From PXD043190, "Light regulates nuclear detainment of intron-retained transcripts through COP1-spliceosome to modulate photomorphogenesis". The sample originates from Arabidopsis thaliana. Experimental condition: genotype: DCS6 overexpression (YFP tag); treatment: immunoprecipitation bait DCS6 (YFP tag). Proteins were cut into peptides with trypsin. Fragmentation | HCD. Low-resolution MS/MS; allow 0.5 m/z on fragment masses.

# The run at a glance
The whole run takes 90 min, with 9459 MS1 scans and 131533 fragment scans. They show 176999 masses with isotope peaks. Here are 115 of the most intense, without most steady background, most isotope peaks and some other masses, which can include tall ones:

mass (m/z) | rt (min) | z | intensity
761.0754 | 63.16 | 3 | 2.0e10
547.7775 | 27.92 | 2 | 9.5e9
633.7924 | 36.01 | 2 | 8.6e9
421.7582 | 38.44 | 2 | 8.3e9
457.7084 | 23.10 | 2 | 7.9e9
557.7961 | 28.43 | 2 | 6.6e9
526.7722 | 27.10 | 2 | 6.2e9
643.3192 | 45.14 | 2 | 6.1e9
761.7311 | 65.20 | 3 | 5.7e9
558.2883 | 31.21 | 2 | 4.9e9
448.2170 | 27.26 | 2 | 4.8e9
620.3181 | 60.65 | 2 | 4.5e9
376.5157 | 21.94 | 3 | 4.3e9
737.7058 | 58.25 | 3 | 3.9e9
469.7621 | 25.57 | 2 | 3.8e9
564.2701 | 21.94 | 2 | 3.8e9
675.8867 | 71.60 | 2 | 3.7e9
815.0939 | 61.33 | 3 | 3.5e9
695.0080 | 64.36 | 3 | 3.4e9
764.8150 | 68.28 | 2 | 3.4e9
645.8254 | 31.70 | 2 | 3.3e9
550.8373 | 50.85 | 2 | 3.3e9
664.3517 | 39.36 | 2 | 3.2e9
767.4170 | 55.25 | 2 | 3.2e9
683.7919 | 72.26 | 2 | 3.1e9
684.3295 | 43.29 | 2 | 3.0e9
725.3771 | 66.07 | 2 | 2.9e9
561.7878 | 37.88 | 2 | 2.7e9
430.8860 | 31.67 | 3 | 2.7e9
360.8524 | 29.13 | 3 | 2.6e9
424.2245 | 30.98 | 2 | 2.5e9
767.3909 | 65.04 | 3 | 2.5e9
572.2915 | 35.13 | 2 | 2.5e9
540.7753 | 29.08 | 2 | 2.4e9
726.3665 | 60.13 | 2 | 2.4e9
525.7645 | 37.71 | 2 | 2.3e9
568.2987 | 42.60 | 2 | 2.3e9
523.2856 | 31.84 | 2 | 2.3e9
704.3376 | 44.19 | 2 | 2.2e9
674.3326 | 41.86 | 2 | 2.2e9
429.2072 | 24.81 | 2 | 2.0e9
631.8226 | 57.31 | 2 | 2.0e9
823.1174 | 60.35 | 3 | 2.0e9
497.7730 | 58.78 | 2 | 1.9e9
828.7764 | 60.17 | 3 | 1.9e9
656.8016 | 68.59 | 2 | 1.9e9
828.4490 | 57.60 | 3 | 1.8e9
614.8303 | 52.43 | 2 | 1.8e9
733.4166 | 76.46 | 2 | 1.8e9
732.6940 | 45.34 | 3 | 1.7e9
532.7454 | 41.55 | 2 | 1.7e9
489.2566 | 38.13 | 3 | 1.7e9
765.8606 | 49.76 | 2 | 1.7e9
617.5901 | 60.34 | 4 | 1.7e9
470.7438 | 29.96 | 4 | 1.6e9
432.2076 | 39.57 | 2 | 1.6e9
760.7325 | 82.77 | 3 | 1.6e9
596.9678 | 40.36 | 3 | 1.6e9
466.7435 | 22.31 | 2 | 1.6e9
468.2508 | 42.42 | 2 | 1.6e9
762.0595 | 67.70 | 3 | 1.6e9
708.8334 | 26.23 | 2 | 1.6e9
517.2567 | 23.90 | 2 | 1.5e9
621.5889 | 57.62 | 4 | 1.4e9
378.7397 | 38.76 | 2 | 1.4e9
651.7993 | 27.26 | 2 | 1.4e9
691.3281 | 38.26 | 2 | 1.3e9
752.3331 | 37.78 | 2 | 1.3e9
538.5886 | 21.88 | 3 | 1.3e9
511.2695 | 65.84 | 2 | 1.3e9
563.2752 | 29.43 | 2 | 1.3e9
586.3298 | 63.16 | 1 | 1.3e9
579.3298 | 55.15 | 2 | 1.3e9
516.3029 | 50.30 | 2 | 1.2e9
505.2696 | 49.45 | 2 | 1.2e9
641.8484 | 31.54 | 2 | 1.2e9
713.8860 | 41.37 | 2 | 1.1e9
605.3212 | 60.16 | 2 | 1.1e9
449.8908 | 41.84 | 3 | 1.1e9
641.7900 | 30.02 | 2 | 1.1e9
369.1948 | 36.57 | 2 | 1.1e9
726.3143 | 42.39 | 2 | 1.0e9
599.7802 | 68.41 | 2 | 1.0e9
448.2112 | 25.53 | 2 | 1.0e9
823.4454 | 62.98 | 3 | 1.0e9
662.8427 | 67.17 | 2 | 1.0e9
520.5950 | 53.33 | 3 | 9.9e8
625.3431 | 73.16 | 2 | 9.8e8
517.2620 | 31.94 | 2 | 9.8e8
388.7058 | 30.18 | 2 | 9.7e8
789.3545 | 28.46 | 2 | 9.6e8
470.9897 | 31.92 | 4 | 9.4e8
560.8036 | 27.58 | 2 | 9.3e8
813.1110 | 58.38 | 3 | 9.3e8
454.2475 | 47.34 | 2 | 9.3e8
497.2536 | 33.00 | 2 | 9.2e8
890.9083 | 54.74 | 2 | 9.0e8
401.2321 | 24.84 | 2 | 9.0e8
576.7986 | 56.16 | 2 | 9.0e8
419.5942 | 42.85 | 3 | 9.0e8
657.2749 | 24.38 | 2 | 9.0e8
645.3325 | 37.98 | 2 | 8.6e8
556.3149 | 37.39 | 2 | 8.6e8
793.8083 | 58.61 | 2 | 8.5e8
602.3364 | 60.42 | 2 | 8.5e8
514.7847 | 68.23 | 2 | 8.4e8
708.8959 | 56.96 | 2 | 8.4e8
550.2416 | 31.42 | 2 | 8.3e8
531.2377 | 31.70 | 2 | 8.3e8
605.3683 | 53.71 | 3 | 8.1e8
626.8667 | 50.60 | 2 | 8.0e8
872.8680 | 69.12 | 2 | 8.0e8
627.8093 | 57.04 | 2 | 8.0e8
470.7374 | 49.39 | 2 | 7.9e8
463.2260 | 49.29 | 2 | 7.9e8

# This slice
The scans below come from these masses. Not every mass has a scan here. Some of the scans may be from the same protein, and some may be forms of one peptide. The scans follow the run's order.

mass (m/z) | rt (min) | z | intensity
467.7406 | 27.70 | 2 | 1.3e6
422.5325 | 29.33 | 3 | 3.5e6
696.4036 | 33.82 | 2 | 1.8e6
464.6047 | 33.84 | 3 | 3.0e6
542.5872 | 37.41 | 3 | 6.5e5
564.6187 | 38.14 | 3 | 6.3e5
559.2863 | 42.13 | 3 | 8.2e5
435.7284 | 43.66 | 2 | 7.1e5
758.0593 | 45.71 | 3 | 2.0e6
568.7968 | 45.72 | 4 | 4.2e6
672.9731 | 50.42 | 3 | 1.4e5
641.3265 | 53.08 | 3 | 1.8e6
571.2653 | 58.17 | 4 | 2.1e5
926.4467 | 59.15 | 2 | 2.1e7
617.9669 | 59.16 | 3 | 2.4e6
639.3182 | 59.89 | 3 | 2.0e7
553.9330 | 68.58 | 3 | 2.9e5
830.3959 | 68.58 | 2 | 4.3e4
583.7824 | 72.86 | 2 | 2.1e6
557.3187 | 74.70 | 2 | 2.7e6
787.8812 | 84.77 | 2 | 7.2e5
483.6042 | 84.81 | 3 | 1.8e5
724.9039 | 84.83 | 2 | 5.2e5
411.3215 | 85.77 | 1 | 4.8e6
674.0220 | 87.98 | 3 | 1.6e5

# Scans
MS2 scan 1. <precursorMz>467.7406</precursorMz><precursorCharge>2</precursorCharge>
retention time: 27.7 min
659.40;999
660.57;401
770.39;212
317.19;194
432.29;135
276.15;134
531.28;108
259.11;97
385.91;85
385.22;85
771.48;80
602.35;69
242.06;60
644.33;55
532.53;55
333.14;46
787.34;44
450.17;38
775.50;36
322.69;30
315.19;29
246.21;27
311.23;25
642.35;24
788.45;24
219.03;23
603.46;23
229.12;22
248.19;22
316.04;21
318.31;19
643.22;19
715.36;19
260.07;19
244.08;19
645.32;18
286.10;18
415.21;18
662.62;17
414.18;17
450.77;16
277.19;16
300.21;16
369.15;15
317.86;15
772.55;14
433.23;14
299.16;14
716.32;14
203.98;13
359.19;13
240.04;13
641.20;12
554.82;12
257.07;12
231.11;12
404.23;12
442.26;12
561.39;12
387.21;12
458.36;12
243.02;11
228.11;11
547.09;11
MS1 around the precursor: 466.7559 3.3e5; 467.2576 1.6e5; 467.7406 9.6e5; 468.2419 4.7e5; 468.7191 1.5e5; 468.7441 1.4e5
Hits: {"M(ox)AGRNIEK": "probable, 95%"}
Peak annotations: 659.40 y5 | 660.57 y5 isotope | 770.39 b7-H2O | 432.29 b4 | 276.15 b3 or y2 | 259.11 y2-NH3 or b3-NH3 | 385.22 y7-H2O(2+) | 788.45 b7 | 219.03 b2 | 248.19 a3 | 433.23 b4 isotope

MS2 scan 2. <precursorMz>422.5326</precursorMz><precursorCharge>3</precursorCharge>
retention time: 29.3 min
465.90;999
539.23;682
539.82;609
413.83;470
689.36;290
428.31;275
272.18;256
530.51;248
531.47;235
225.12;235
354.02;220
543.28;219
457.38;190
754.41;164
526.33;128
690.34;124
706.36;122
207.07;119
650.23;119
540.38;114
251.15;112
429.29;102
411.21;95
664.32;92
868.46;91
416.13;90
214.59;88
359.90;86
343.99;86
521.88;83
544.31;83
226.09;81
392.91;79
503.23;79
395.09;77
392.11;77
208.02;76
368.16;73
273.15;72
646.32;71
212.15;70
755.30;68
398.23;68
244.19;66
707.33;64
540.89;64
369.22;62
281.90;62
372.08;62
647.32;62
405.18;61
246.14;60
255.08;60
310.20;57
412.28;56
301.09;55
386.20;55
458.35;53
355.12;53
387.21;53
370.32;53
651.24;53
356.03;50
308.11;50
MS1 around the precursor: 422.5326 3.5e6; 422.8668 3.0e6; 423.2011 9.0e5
Hits: {"GMFSHYDRPR": "secure, 99%"}
Peak annotations: 465.90 y7(2+) | 539.23 y8(2+) | 428.31 y3 | 272.18 y2 | 354.02 y5(2+) or y8-H2O(3+) | 543.28 y4 | 526.33 y4-NH3 | 706.36 y5 | 429.29 y3 isotope | 544.31 y4 isotope | 707.33 y5 isotope | 405.18 b4-H2O | 308.11 a3

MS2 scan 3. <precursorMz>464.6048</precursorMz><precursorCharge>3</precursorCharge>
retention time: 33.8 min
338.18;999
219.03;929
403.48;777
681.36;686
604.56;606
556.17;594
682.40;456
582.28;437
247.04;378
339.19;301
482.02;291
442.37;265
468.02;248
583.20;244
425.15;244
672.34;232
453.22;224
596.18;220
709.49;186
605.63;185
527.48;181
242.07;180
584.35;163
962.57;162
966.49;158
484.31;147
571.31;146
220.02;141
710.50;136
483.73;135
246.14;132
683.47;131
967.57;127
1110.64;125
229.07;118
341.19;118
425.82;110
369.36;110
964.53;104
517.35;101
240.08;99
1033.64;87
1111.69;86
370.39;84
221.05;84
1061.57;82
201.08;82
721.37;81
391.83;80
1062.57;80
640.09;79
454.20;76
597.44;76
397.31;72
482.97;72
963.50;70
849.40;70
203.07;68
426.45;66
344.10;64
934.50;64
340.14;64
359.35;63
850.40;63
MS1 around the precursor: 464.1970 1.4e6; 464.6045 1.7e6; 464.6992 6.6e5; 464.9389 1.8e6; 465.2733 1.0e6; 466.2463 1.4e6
Hits: {"IAPGSPERPQLVK": "secure, 99%"}
Peak annotations: 403.48 y11(3+) | 604.56 y11(2+) | 556.17 y10(2+) | 453.22 b9(2+) | 527.48 y9(2+) | 966.49 y8 | 483.73 y8(2+) | 246.14 y2 | 1110.64 y10 | 229.07 y2-NH3 | 341.19 y3-H2O | 517.35 b10(2+) | 1033.64 b10 | 1111.69 y10 isotope | 640.09 y12(2+) | 359.35 y3

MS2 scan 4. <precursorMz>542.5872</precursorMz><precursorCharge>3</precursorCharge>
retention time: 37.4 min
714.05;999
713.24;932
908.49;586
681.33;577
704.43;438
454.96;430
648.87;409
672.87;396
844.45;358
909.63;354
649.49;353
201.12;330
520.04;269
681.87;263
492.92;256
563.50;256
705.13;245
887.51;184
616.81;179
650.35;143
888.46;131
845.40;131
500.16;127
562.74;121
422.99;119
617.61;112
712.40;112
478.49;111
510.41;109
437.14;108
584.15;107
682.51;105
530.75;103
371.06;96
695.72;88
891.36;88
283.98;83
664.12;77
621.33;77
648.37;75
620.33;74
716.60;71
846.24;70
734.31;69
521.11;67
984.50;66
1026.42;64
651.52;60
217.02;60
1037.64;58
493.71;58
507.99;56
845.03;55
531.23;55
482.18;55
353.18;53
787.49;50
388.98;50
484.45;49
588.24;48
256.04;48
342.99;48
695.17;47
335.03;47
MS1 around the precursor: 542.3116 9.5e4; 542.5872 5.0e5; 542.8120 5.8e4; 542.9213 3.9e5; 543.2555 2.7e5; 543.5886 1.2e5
Hits: {"SIEGDSEPVKM(ox)FDR": "secure, 99%"}
Peak annotations: 713.24 y12(2+) | 908.49 y7 | 454.96 y7(2+) | 648.87 y11(2+) | 909.63 y7 isotope | 201.12 b2 | 562.74 y9(2+) | 712.40 y5 | 510.41 y8-H2O(2+) | 437.14 y3 | 584.15 y4 | 620.33 y10(2+) | 1037.64 y8

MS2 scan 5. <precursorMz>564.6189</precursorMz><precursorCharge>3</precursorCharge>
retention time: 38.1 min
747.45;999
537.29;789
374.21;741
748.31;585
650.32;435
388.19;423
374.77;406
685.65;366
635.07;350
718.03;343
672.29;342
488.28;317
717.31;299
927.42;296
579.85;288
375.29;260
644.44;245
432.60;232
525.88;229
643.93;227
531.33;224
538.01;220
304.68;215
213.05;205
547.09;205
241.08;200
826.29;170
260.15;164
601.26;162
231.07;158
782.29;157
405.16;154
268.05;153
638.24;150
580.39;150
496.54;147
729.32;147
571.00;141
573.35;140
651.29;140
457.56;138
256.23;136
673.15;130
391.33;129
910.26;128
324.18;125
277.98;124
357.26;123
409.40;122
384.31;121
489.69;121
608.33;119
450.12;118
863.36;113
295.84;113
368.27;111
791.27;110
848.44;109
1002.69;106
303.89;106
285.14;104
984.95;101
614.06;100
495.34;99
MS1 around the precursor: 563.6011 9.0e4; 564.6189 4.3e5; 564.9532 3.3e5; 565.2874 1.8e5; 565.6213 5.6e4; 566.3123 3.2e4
Hits: {"EEM(ox)QRPGTPLYNIK": "secure, 99%"}
Peak annotations: 747.45 y6 | 537.29 y4 | 374.21 y3 | 748.31 y6 isotope | 650.32 y5 | 388.19 b3-H2O | 672.29 b5-H2O | 717.31 y12(2+) or b12(2+) | 579.85 y10(2+) | 643.93 y11(2+) | 241.08 b2-H2O | 260.15 y2 | 231.07 a2 | 651.29 y5 isotope | 673.15 b5-H2O isotope | 848.44 y7 | 1002.69 y9

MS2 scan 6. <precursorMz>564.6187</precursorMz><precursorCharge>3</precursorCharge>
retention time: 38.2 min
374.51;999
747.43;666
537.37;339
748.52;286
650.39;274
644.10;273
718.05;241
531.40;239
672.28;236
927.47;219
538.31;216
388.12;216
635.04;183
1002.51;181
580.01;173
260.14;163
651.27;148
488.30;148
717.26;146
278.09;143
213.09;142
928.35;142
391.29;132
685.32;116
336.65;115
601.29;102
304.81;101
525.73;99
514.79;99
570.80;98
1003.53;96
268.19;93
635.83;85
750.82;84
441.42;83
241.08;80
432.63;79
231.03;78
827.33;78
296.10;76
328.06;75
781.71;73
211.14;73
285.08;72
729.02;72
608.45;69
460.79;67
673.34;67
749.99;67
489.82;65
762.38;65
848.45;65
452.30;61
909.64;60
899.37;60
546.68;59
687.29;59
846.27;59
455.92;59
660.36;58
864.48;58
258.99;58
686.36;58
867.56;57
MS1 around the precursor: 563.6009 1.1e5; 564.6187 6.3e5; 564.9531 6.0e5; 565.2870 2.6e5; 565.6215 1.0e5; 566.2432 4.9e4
The same precursor as scan 5 and at about the same time. The peaks in common include scan 5's y2, y4, y5, y6, y7, y9, y10(2+) and y11(2+).
Hits: {"EEM(ox)QRPGTPLYNIK": "secure, 99%"}
Peak annotations: 374.51 y6(2+) or y3 | 747.43 y6 | 537.37 y4 | 748.52 y6 isotope | 650.39 y5 | 644.10 y11(2+) | 672.28 b5-H2O | 388.12 b3-H2O | 635.04 y11-H2O(2+) | 1002.51 y9 | 580.01 y10(2+) | 260.14 y2 | 651.27 y5 isotope | 717.26 y12(2+) or b12(2+) | 1003.53 y9 isotope | 241.08 b2-H2O | 231.03 a2 | 848.45 y7 | 258.99 b2

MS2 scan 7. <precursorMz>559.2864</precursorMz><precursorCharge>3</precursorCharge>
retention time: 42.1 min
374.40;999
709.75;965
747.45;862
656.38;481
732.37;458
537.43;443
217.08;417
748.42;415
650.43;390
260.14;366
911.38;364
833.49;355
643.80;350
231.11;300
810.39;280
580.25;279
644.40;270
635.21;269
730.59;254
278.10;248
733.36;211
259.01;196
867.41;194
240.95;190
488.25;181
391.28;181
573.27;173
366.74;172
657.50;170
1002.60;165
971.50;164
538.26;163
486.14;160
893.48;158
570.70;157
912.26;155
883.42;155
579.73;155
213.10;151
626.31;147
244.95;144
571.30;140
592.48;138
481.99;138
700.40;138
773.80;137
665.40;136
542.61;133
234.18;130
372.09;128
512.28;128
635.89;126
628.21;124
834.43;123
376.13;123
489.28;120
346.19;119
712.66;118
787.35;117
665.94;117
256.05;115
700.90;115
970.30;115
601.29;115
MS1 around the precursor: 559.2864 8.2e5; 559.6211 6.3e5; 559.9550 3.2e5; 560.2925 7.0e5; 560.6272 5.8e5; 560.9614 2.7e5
Relative to scan 6, this peptide measures about 16.00 Da lighter. Shared peaks include that scan's b2, y2, y4, y5, y6, y9, y10(2+) and y11(2+).
Hits: {"EEMQRPGTPLYNIK": "secure, 99%"}
Peak annotations: 374.40 y3 | 709.75 y12(2+) | 747.45 y6 | 656.38 b5-H2O | 537.43 y4 | 748.42 y6 isotope | 650.43 y5 | 260.14 y2 | 643.80 y11(2+) | 231.11 a2 | 580.25 y10(2+) | 259.01 b2 | 657.50 b5-H2O isotope | 1002.60 y9 | 538.26 y4 isotope | 773.80 y13(2+) | 372.09 b3-H2O

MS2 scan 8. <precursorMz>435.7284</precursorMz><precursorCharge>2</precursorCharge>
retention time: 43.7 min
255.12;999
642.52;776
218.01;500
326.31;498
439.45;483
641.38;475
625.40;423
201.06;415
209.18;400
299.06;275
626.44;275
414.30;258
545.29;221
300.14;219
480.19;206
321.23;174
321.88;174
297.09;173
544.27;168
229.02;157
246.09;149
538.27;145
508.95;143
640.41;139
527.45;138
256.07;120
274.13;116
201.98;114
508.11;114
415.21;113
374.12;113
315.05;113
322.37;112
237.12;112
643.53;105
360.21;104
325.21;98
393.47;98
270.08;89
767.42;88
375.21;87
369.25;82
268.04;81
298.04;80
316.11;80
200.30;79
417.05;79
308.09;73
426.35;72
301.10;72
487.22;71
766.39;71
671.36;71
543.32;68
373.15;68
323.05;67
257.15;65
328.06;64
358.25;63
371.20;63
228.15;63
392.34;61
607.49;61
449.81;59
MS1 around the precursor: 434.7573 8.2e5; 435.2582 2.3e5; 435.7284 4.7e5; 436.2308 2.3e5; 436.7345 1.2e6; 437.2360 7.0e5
Hits: {"NMSVIAHV": "secure, 99%"}
Peak annotations: 255.12 y2 | 218.01 a2 | 326.31 y3 | 439.45 y4 | 625.40 y6 | 414.30 b4-H2O | 545.29 b5 | 229.02 b2-NH3 | 246.09 b2 | 538.27 y5 | 315.05 b3-H2O | 237.12 y2-H2O | 308.09 y3-H2O | 228.15 b2-H2O | 607.49 y6-H2O

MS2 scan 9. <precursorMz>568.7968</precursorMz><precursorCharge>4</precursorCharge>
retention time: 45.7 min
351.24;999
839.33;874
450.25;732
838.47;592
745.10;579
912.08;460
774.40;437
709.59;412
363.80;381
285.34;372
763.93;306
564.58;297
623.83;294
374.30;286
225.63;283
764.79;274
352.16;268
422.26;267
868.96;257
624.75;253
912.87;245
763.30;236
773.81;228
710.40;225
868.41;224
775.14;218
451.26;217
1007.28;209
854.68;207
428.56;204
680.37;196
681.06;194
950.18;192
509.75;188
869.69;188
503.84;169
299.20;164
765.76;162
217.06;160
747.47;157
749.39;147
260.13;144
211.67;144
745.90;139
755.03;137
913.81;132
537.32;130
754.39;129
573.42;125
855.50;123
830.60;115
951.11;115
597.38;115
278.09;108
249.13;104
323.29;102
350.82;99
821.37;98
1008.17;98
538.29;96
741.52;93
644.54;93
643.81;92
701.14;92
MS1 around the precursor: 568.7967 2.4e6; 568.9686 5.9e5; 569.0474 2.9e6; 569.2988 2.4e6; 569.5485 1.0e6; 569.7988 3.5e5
Against scan 7, the neutral mass is about 596.32 Da heavier. Recurring here: that scan's y2, y3, y4, y6, y11(2+) and y12(2+).
Hits: {"RGHVFEEMQRPGTPLYNIK": "secure, 99%"}
Peak annotations: 351.24 b3 | 450.25 b4 | 838.47 y14(2+) | 912.08 y15(2+) | 774.40 y13(2+) | 709.59 y12(2+) | 363.80 b6(2+) | 564.58 parent-H2O(4+) | 374.30 y3 | 225.63 b4(2+) | 352.16 b3 isotope | 868.41 b15(2+) | 451.26 b4 isotope | 1007.28 b17(2+) | 950.18 b16(2+) | 299.20 b5(2+) | 747.47 y6 | 260.13 y2 | 537.32 y4 | 597.38 b5 | 323.29 a3 | 643.81 y11(2+)

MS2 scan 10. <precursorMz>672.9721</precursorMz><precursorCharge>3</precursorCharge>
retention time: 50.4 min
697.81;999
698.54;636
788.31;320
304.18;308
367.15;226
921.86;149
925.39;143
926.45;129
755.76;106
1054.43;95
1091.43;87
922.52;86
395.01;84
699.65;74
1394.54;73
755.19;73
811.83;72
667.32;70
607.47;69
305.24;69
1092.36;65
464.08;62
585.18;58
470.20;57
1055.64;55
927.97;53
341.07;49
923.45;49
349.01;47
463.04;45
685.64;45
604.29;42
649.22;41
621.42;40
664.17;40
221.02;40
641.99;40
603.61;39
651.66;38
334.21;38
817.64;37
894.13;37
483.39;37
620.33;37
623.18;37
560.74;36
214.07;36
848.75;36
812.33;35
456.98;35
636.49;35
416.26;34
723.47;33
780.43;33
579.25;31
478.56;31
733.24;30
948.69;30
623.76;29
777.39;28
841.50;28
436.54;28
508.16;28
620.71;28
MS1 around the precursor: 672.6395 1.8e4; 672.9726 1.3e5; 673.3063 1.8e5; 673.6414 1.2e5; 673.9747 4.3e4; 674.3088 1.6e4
Hits: {"SSGYIDPGWEHGIAQDER": "secure, 99%"}
Peak annotations: 697.81 y12(2+) | 788.31 y7 | 304.18 y2 | 367.15 a4 | 921.86 y16(2+) or b17(2+) | 925.39 y8 | 755.76 y13(2+) | 1054.43 y9 | 395.01 b4 | 1394.54 y12 | 811.83 y14(2+) | 649.22 y11(2+) | 623.18 b6 | 214.07 b3-H2O | 777.39 b8 | 508.16 b5 | 620.71 y10(2+)

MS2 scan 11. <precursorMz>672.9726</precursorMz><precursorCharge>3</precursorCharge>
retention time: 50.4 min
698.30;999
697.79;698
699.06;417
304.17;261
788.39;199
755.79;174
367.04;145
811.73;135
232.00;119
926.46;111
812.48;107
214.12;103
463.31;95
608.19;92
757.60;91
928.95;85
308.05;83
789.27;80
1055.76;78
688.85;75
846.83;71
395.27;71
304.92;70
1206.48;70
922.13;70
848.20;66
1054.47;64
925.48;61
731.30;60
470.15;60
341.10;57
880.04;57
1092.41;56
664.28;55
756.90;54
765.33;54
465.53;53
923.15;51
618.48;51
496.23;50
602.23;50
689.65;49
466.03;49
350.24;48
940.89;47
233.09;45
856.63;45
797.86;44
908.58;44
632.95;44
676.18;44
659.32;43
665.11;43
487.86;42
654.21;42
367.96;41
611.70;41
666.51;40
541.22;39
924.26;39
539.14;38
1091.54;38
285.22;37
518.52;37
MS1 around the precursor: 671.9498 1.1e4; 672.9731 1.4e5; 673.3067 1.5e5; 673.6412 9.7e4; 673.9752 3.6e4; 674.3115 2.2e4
Same precursor as scan 10 and at about the same time. The peaks in common include scan 10's b4, y2, y7, y8, y9, y12(2+), y13(2+) and y14(2+).
Hits: {"SSGYIDPGWEHGIAQDER": "secure, 99%"}
Peak annotations: 698.30 y12(2+) | 304.17 y2 | 788.39 y7 | 755.79 y13(2+) | 367.04 a4 | 811.73 y14(2+) | 232.00 b3 | 214.12 b3-H2O | 463.31 y8(2+) | 789.27 y7 isotope | 395.27 b4 | 1054.47 y9 | 925.48 y8 | 731.30 y6 | 1092.41 b10 | 618.48 y5

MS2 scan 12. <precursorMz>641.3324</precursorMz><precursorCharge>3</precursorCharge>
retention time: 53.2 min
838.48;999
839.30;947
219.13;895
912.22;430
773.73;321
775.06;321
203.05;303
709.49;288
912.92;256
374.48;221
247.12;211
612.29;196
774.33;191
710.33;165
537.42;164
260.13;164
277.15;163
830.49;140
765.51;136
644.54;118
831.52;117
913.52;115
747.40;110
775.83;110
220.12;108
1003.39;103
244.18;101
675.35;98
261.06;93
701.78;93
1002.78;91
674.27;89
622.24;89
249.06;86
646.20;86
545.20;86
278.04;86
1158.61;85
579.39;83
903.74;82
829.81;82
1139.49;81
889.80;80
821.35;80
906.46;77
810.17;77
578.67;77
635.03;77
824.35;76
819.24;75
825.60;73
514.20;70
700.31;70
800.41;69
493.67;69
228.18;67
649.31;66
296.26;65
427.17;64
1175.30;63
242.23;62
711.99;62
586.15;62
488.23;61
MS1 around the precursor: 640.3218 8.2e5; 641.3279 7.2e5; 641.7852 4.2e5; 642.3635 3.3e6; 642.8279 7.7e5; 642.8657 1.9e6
Against scan 7, the neutral mass is about 246.14 Da heavier. The peaks in common include scan 7's y2, y4, y6, y12(2+) and y13(2+).
Hits: {"VFEEMQRPGTPLYNIK": "secure, 99%"}
Peak annotations: 838.48 y14(2+) | 219.13 a2 | 912.22 y15(2+) | 773.73 y13(2+) | 775.06 b13(2+) | 709.49 y12(2+) | 374.48 y6(2+) | 247.12 b2 | 537.42 y4 | 260.13 y2 | 830.49 y7-H2O | 747.40 y6 | 1158.61 y10 | 579.39 b10-H2O(2+) | 242.23 y2-H2O

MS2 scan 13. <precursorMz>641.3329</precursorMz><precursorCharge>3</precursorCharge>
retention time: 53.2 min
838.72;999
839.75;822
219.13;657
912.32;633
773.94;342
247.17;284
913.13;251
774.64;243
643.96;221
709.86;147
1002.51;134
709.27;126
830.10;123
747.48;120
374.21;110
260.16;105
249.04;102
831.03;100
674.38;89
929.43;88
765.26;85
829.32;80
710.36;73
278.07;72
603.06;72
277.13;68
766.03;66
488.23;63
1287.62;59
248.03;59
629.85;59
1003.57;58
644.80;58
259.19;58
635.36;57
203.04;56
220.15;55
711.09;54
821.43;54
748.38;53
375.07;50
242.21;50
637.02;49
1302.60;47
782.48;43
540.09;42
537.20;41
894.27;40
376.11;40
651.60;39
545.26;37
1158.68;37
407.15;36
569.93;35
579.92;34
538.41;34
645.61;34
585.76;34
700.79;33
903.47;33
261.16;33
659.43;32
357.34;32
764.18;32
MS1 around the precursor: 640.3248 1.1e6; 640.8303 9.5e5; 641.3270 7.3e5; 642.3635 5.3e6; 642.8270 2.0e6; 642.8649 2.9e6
Same precursor as scan 12 and at about the same time. The peaks in common include scan 12's y2, y4, y6, y10, y12(2+), y13(2+), y14(2+) and y15(2+).
Hits: {"VFEEMQRPGTPLYNIK": "secure, 99%"}
Peak annotations: 838.72 y14(2+) | 219.13 a2 | 912.32 y15(2+) | 773.94 y13(2+) | 247.17 b2 | 643.96 y11(2+) | 709.86 y12(2+) | 1002.51 y9 | 747.48 y6 | 374.21 y3 | 260.16 y2 | 1003.57 y9 isotope | 748.38 y6 isotope | 242.21 y2-H2O | 637.02 b11(2+) | 537.20 y4 | 1158.68 y10 | 764.18 b6

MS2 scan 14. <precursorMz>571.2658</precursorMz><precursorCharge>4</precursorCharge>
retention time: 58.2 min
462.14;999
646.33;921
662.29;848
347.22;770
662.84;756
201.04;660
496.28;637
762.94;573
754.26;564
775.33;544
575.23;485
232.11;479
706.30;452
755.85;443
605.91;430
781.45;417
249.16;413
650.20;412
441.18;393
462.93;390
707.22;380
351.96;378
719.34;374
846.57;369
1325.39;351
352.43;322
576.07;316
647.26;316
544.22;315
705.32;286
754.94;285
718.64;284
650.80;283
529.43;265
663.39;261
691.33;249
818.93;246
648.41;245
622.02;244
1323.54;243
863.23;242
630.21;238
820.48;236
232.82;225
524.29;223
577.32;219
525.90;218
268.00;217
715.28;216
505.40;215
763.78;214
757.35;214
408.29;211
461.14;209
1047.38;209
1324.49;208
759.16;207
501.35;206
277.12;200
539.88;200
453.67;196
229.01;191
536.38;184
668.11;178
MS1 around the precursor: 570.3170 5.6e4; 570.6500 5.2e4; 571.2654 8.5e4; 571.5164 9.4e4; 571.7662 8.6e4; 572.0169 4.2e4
Hits: {"LYMEARPM(ox)EEGLAEAIDDGR": "favoured, 75%", "LYM(ox)EARPMEEGLAEAIDDGR": "outside chance, 20%"}
The site of the modification is ambiguous.
Peak annotations (first sequence): 462.14 y4 | 646.33 y6 | 662.29 b11(2+) | 347.22 y3 | 754.26 b13(2+) | 775.33 y7 | 575.23 y5 | 232.11 y2 | 249.16 a2 | 647.26 y6 isotope | 818.93 b14(2+) | 1323.54 b11 | 757.35 y7-H2O | 408.29 b3 | 1324.49 b11 isotope | 277.12 b2

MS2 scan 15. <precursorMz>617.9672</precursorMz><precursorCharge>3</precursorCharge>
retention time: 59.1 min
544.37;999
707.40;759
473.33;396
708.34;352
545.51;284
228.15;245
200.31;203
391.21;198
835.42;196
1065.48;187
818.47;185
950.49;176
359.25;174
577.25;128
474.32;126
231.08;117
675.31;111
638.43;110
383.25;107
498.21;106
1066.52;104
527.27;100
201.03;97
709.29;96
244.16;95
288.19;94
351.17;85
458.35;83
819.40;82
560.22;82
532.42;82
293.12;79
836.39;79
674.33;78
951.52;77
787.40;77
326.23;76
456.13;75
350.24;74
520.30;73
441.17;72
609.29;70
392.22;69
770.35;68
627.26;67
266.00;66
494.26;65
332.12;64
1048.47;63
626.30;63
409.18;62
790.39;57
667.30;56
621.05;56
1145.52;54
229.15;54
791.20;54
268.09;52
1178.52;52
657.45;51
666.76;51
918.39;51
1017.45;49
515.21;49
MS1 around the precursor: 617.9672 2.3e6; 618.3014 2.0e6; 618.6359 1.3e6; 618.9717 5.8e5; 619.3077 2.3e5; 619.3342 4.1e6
Hits: {"NLYEGPLDDQYANAIR": "secure, 99%"}
Peak annotations: 544.37 y5 | 707.40 y6 | 473.33 y4 | 708.34 y6 isotope | 545.51 y5 isotope | 228.15 b2 | 391.21 b3 | 835.42 y7 | 1065.48 y9 | 818.47 y7-NH3 | 950.49 y8 | 359.25 y3 | 577.25 b5 | 474.32 y4 isotope | 638.43 y11(2+) | 1066.52 y9 isotope | 527.27 y5-NH3 | 288.19 y2 | 819.40 y7-NH3 isotope | 560.22 b5-NH3 | 836.39 y7 isotope | 674.33 b6 | 951.52 y8 isotope | 787.40 b7 | 520.30 b4 | 392.22 b3 isotope | 770.35 b7-NH3 | 1048.47 y9-NH3 | 1145.52 b10 | 1178.52 y10 | 666.76 y12(2+) | 1017.45 b9

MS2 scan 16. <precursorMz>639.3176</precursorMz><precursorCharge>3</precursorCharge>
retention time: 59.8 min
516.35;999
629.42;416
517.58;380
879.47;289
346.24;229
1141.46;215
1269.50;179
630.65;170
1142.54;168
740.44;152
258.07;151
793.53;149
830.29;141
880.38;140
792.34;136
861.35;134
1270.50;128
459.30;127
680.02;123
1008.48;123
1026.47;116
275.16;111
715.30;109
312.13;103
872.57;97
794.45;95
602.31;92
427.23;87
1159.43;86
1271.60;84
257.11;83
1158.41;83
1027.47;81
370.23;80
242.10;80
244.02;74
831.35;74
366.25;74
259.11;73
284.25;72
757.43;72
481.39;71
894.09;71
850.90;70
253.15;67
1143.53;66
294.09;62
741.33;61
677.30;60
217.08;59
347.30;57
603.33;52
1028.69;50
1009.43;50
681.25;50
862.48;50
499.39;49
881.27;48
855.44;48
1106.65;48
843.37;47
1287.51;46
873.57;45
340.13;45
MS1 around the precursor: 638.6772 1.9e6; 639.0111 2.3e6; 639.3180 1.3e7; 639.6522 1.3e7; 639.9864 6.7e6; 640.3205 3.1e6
Hits: {"ESIDLHDSFDQIGLAQK": "secure, 99%"}
Peak annotations: 516.35 y5 | 629.42 y6 | 346.24 y3 | 1141.46 b10-H2O | 1142.54 b10-H2O isotope | 740.44 y7-NH3 | 792.34 b7-H2O | 459.30 y4 | 680.02 y12(2+) | 1026.47 b9-H2O | 275.16 y2 | 312.13 b3-H2O | 872.57 y8 | 602.31 y11-H2O(2+) | 427.23 b4-H2O | 1159.43 b10 | 257.11 y2-H2O | 1027.47 b9-H2O isotope | 757.43 y7 | 894.09 y16(2+) | 741.33 y7-NH3 isotope | 677.30 b6-H2O | 217.08 b2 | 499.39 y5-NH3 | 855.44 y8-NH3 | 1106.65 y10 | 1287.51 b11 | 873.57 y8 isotope

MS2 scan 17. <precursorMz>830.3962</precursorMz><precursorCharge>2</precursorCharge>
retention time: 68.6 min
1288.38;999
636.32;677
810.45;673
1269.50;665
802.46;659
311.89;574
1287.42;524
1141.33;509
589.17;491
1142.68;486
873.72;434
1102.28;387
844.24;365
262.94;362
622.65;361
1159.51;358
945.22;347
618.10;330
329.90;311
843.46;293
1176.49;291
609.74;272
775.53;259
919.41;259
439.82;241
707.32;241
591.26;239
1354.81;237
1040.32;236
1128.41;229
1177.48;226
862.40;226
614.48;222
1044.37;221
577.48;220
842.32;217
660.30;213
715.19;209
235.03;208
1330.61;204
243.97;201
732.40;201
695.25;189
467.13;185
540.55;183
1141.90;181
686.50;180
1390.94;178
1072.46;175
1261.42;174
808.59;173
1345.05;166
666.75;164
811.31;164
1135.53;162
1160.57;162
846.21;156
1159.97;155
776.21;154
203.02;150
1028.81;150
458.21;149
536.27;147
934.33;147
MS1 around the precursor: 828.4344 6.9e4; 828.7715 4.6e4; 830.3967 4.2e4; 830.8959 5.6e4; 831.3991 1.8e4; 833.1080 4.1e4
Relative to scan 16, the neutral mass is about 256.15 Da lighter. The peaks in common include that scan's b10 and b11. Shifted by that mass: scan 16's y4 to 203.02 (y2 here).
Hits: {"ESIDLHDSFDQIGLA": "secure, 99%"}
Peak annotations: 810.45 b7 | 1269.50 b11-H2O | 1287.42 b11 | 1141.33 b10-H2O | 1102.28 y10 | 1159.51 b10 | 329.90 b3 | 1044.37 b9 | 1330.61 y12 | 695.25 b6 | 811.31 b7 isotope | 203.02 y2

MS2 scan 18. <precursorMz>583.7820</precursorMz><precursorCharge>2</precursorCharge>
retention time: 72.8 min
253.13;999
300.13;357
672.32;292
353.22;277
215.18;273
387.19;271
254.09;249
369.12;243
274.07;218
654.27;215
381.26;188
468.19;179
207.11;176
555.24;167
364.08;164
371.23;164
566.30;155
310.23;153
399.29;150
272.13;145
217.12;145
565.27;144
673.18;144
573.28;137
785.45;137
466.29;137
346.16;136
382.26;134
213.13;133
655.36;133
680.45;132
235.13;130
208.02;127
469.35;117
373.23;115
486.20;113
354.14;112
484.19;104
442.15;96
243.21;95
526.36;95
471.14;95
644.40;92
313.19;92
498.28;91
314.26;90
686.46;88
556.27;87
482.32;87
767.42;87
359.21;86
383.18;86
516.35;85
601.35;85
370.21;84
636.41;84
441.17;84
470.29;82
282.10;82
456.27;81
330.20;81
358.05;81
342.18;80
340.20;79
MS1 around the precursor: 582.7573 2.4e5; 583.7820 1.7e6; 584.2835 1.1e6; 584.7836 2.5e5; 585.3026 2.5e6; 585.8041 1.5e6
Hits: {"EGLVSDAIESF": "secure, 99%"}
Peak annotations: 253.13 y2 | 300.13 b3 | 672.32 b7 | 654.27 b7-H2O | 381.26 b4-H2O | 371.23 a4 | 566.30 y5 | 399.29 b4 | 272.13 a3 | 673.18 b7 isotope | 785.45 b8 | 235.13 y2-H2O | 486.20 b5 | 767.42 b8-H2O | 601.35 b6 | 282.10 b3-H2O

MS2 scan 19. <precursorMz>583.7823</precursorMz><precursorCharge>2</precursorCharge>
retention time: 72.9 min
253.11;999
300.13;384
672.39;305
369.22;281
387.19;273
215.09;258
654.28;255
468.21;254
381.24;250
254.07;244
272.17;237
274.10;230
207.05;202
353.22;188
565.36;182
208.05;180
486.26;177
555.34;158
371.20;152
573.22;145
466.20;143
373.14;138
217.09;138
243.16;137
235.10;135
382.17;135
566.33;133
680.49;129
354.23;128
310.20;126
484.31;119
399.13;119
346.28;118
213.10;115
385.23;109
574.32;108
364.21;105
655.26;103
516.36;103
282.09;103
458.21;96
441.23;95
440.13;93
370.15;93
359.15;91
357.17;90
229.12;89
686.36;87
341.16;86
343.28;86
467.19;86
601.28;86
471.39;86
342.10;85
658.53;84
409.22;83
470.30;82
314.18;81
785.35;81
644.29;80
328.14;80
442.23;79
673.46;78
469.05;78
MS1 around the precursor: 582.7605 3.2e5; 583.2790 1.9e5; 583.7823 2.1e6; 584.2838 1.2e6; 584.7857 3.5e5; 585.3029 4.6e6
The same precursor as scan 18 and at about the same time. The peaks in common include that scan's b3, b4, b5, b6, b7, b8 and y2.
Hits: {"EGLVSDAIESF": "secure, 99%"}
Peak annotations: 253.11 y2 | 300.13 b3 | 672.39 b7 | 654.28 b7-H2O | 468.21 b5-H2O | 381.24 b4-H2O | 272.17 a3 | 486.26 b5 | 371.20 a4 | 399.13 b4 | 655.26 b7-H2O isotope | 282.09 b3-H2O | 601.28 b6 | 785.35 b8 | 673.46 b7 isotope | 469.05 b5-H2O isotope

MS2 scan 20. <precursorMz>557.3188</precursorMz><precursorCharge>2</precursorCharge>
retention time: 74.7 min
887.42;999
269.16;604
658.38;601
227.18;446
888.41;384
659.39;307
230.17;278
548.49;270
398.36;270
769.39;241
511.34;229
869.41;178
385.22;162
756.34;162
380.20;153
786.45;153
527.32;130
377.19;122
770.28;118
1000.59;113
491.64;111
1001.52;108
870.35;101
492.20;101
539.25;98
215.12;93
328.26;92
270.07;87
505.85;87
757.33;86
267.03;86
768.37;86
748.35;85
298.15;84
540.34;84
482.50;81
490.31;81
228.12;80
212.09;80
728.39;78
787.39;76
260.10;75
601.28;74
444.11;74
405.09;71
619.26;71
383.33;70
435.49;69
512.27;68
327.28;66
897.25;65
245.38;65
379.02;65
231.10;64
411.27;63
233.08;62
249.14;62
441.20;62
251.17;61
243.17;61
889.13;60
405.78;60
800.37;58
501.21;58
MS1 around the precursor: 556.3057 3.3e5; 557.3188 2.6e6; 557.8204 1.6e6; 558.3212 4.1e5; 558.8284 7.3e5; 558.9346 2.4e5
Hits: {"LLTQFLEHL": "secure, 99%"}
Peak annotations: 887.42 y7 | 269.16 y2 | 658.38 y5 | 227.18 b2 | 888.41 y7 isotope | 659.39 y5 isotope | 548.49 parent-H2O(2+) | 398.36 y3 | 769.39 y6-NH3 | 511.34 y4 | 380.20 y3-H2O | 786.45 y6 | 770.28 y6-NH3 isotope | 1000.59 y8 | 328.26 b3 | 787.39 y6 isotope | 512.27 y4 isotope | 251.17 y2-H2O

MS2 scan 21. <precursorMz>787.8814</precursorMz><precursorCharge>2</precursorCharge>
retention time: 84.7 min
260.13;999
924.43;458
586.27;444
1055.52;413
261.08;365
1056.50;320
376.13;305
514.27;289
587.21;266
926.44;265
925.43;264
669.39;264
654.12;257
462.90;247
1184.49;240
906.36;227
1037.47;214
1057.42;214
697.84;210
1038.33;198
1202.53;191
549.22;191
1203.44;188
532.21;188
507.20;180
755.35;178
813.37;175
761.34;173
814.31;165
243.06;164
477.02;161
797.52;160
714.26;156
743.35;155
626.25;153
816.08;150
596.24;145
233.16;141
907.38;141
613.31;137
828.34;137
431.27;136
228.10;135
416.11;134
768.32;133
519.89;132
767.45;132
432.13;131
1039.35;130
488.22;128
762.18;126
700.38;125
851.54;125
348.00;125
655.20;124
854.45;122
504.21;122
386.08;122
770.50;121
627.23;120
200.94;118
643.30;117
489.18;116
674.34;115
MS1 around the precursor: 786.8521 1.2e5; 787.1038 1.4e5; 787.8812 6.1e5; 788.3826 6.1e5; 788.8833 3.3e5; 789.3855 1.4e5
Hits: {"QVGYTPDYMFLLQ": "secure, 99%"}
Peak annotations: 260.13 y2 | 924.43 b8 | 1055.52 b9 | 1056.50 b9 isotope | 925.43 b8 isotope | 1184.49 b10-H2O | 906.36 b8-H2O | 1037.47 b9-H2O | 1202.53 b10 | 549.22 b5 | 532.21 b5-NH3 | 761.34 b7 | 743.35 b7-H2O | 431.27 b4-NH3 | 228.10 b2

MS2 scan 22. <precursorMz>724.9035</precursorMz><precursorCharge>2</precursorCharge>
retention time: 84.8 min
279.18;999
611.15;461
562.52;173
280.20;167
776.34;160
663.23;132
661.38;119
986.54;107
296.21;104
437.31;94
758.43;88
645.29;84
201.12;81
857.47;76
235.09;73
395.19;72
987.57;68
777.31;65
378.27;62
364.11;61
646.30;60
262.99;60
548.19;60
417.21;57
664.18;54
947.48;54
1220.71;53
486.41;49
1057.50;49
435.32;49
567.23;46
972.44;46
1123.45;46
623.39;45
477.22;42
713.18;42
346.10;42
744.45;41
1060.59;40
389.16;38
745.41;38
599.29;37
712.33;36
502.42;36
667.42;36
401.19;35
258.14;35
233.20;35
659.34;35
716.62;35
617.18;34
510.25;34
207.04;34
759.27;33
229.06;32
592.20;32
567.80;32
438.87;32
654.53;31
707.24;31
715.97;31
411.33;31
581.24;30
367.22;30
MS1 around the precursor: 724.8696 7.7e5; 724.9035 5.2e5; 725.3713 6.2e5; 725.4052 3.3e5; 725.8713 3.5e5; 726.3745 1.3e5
Hits: {"DLPHELIELLEK": "secure, 99%"}
Peak annotations: 611.15 y10(2+) | 562.52 y9(2+) | 986.54 y8 | 201.12 a2 | 857.47 y7 | 987.57 y8 isotope | 947.48 b8 | 1220.71 y10 | 435.32 a4 | 744.45 y6 | 1060.59 b9 | 389.16 y3 | 502.42 y4 | 667.42 y11(2+) | 258.14 y2-H2O | 229.06 b2 | 592.20 b5

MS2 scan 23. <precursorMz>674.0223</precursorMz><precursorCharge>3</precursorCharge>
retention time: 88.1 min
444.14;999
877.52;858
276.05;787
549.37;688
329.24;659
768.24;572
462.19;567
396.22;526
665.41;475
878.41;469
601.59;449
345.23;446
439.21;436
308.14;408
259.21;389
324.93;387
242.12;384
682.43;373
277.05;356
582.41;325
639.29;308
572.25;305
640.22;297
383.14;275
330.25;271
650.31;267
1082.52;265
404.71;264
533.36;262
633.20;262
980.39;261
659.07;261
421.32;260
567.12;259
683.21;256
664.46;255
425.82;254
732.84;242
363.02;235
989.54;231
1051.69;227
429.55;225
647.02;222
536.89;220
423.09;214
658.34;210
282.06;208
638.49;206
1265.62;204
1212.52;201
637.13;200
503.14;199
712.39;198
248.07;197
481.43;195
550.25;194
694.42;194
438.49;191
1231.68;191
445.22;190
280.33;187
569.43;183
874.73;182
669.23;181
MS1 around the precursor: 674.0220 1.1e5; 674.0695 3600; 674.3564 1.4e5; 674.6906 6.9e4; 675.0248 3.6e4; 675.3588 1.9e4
Hits: {"FQSVPVQAGQTPPLLQYF": "favoured, 70%", "other": "outside chance, 30%"}
Peak annotations: 444.14 b4-H2O | 877.52 y7 | 276.05 b2 | 329.24 y2 | 462.19 b4 | 665.41 y5-H2O | 878.41 y7 isotope | 345.23 b3-H2O | 439.21 y3-H2O | 572.25 b11(2+) | 363.02 b3 | 658.34 b6 | 248.07 a2 | 669.23 b13(2+)

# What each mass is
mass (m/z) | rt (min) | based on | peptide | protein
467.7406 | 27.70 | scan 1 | M(ox)AGRNIEK | PPC3
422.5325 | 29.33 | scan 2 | GMFSHYDRPR | CHC1
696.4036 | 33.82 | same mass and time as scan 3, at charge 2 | IAPGSPERPQLVK | CHC1
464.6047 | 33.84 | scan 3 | IAPGSPERPQLVK | CHC1
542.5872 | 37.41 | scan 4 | SIEGDSEPVKM(ox)FDR | CHC1 (or a close relative)
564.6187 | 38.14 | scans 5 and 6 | EEM(ox)QRPGTPLYNIK | LOS1
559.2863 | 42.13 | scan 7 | EEMQRPGTPLYNIK | LOS1
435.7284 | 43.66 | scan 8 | NMSVIAHV | LOS1
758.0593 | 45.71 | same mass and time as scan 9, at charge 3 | RGHVFEEMQRPGTPLYNIK | LOS1
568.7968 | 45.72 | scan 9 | RGHVFEEMQRPGTPLYNIK | LOS1
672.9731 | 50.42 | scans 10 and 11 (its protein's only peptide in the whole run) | SSGYIDPGWEHGIAQDER | BED-type domain-containing protein (Q9LRP0) (rests on one peptide)
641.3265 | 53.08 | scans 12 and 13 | VFEEMQRPGTPLYNIK | LOS1
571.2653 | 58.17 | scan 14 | LYMEARPM(ox)EEGLAEAIDDGR (site uncertain) | LOS1
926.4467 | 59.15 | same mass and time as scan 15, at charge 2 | NLYEGPLDDQYANAIR | LOS1
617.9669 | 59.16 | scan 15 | NLYEGPLDDQYANAIR | LOS1
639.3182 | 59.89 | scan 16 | ESIDLHDSFDQIGLAQK | CHC1 (or a close relative)
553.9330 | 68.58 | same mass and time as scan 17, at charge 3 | ESIDLHDSFDQIGLA | CHC1 (or a close relative)
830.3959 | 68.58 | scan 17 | ESIDLHDSFDQIGLA | CHC1 (or a close relative)
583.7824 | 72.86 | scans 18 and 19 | EGLVSDAIESF | CHC1 (or a close relative)
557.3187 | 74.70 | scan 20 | LLTQFLEHL | CHC1 (or a close relative)
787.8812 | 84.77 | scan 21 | QVGYTPDYMFLLQ | CHC1
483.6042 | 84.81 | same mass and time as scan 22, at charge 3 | DLPHELIELLEK | CHC1 (or a close relative)
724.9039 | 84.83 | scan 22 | DLPHELIELLEK | CHC1 (or a close relative)
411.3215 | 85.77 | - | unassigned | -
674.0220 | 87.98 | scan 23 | FQSVPVQAGQTPPLLQYF (uncertain) | CHC1 (or a close relative), if the peptide is right

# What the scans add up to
- Scans 2, 3, 4, 16, 17, 18, 19, 20, 21 and 22: 9 peptides of Clathrin heavy chain 1 (CHC1, Q0WNJ6). These scans cover residues 137-150, 176-188, 520-532, 617-626, 871-879, 1013-1024, 1132-1142 and 1496-1512 of its 1705 residues. 6 of the peptides could also come from a close relative. Scan 23 may belong here too.
- Scans 5, 6, 7, 8, 9, 12, 13, 14 and 15: 6 peptides of Elongation factor 2 (LOS1, Q9ASR1). These scans cover residues 21-28, 353-368, 587-606 and 752-770 of its 843 residues.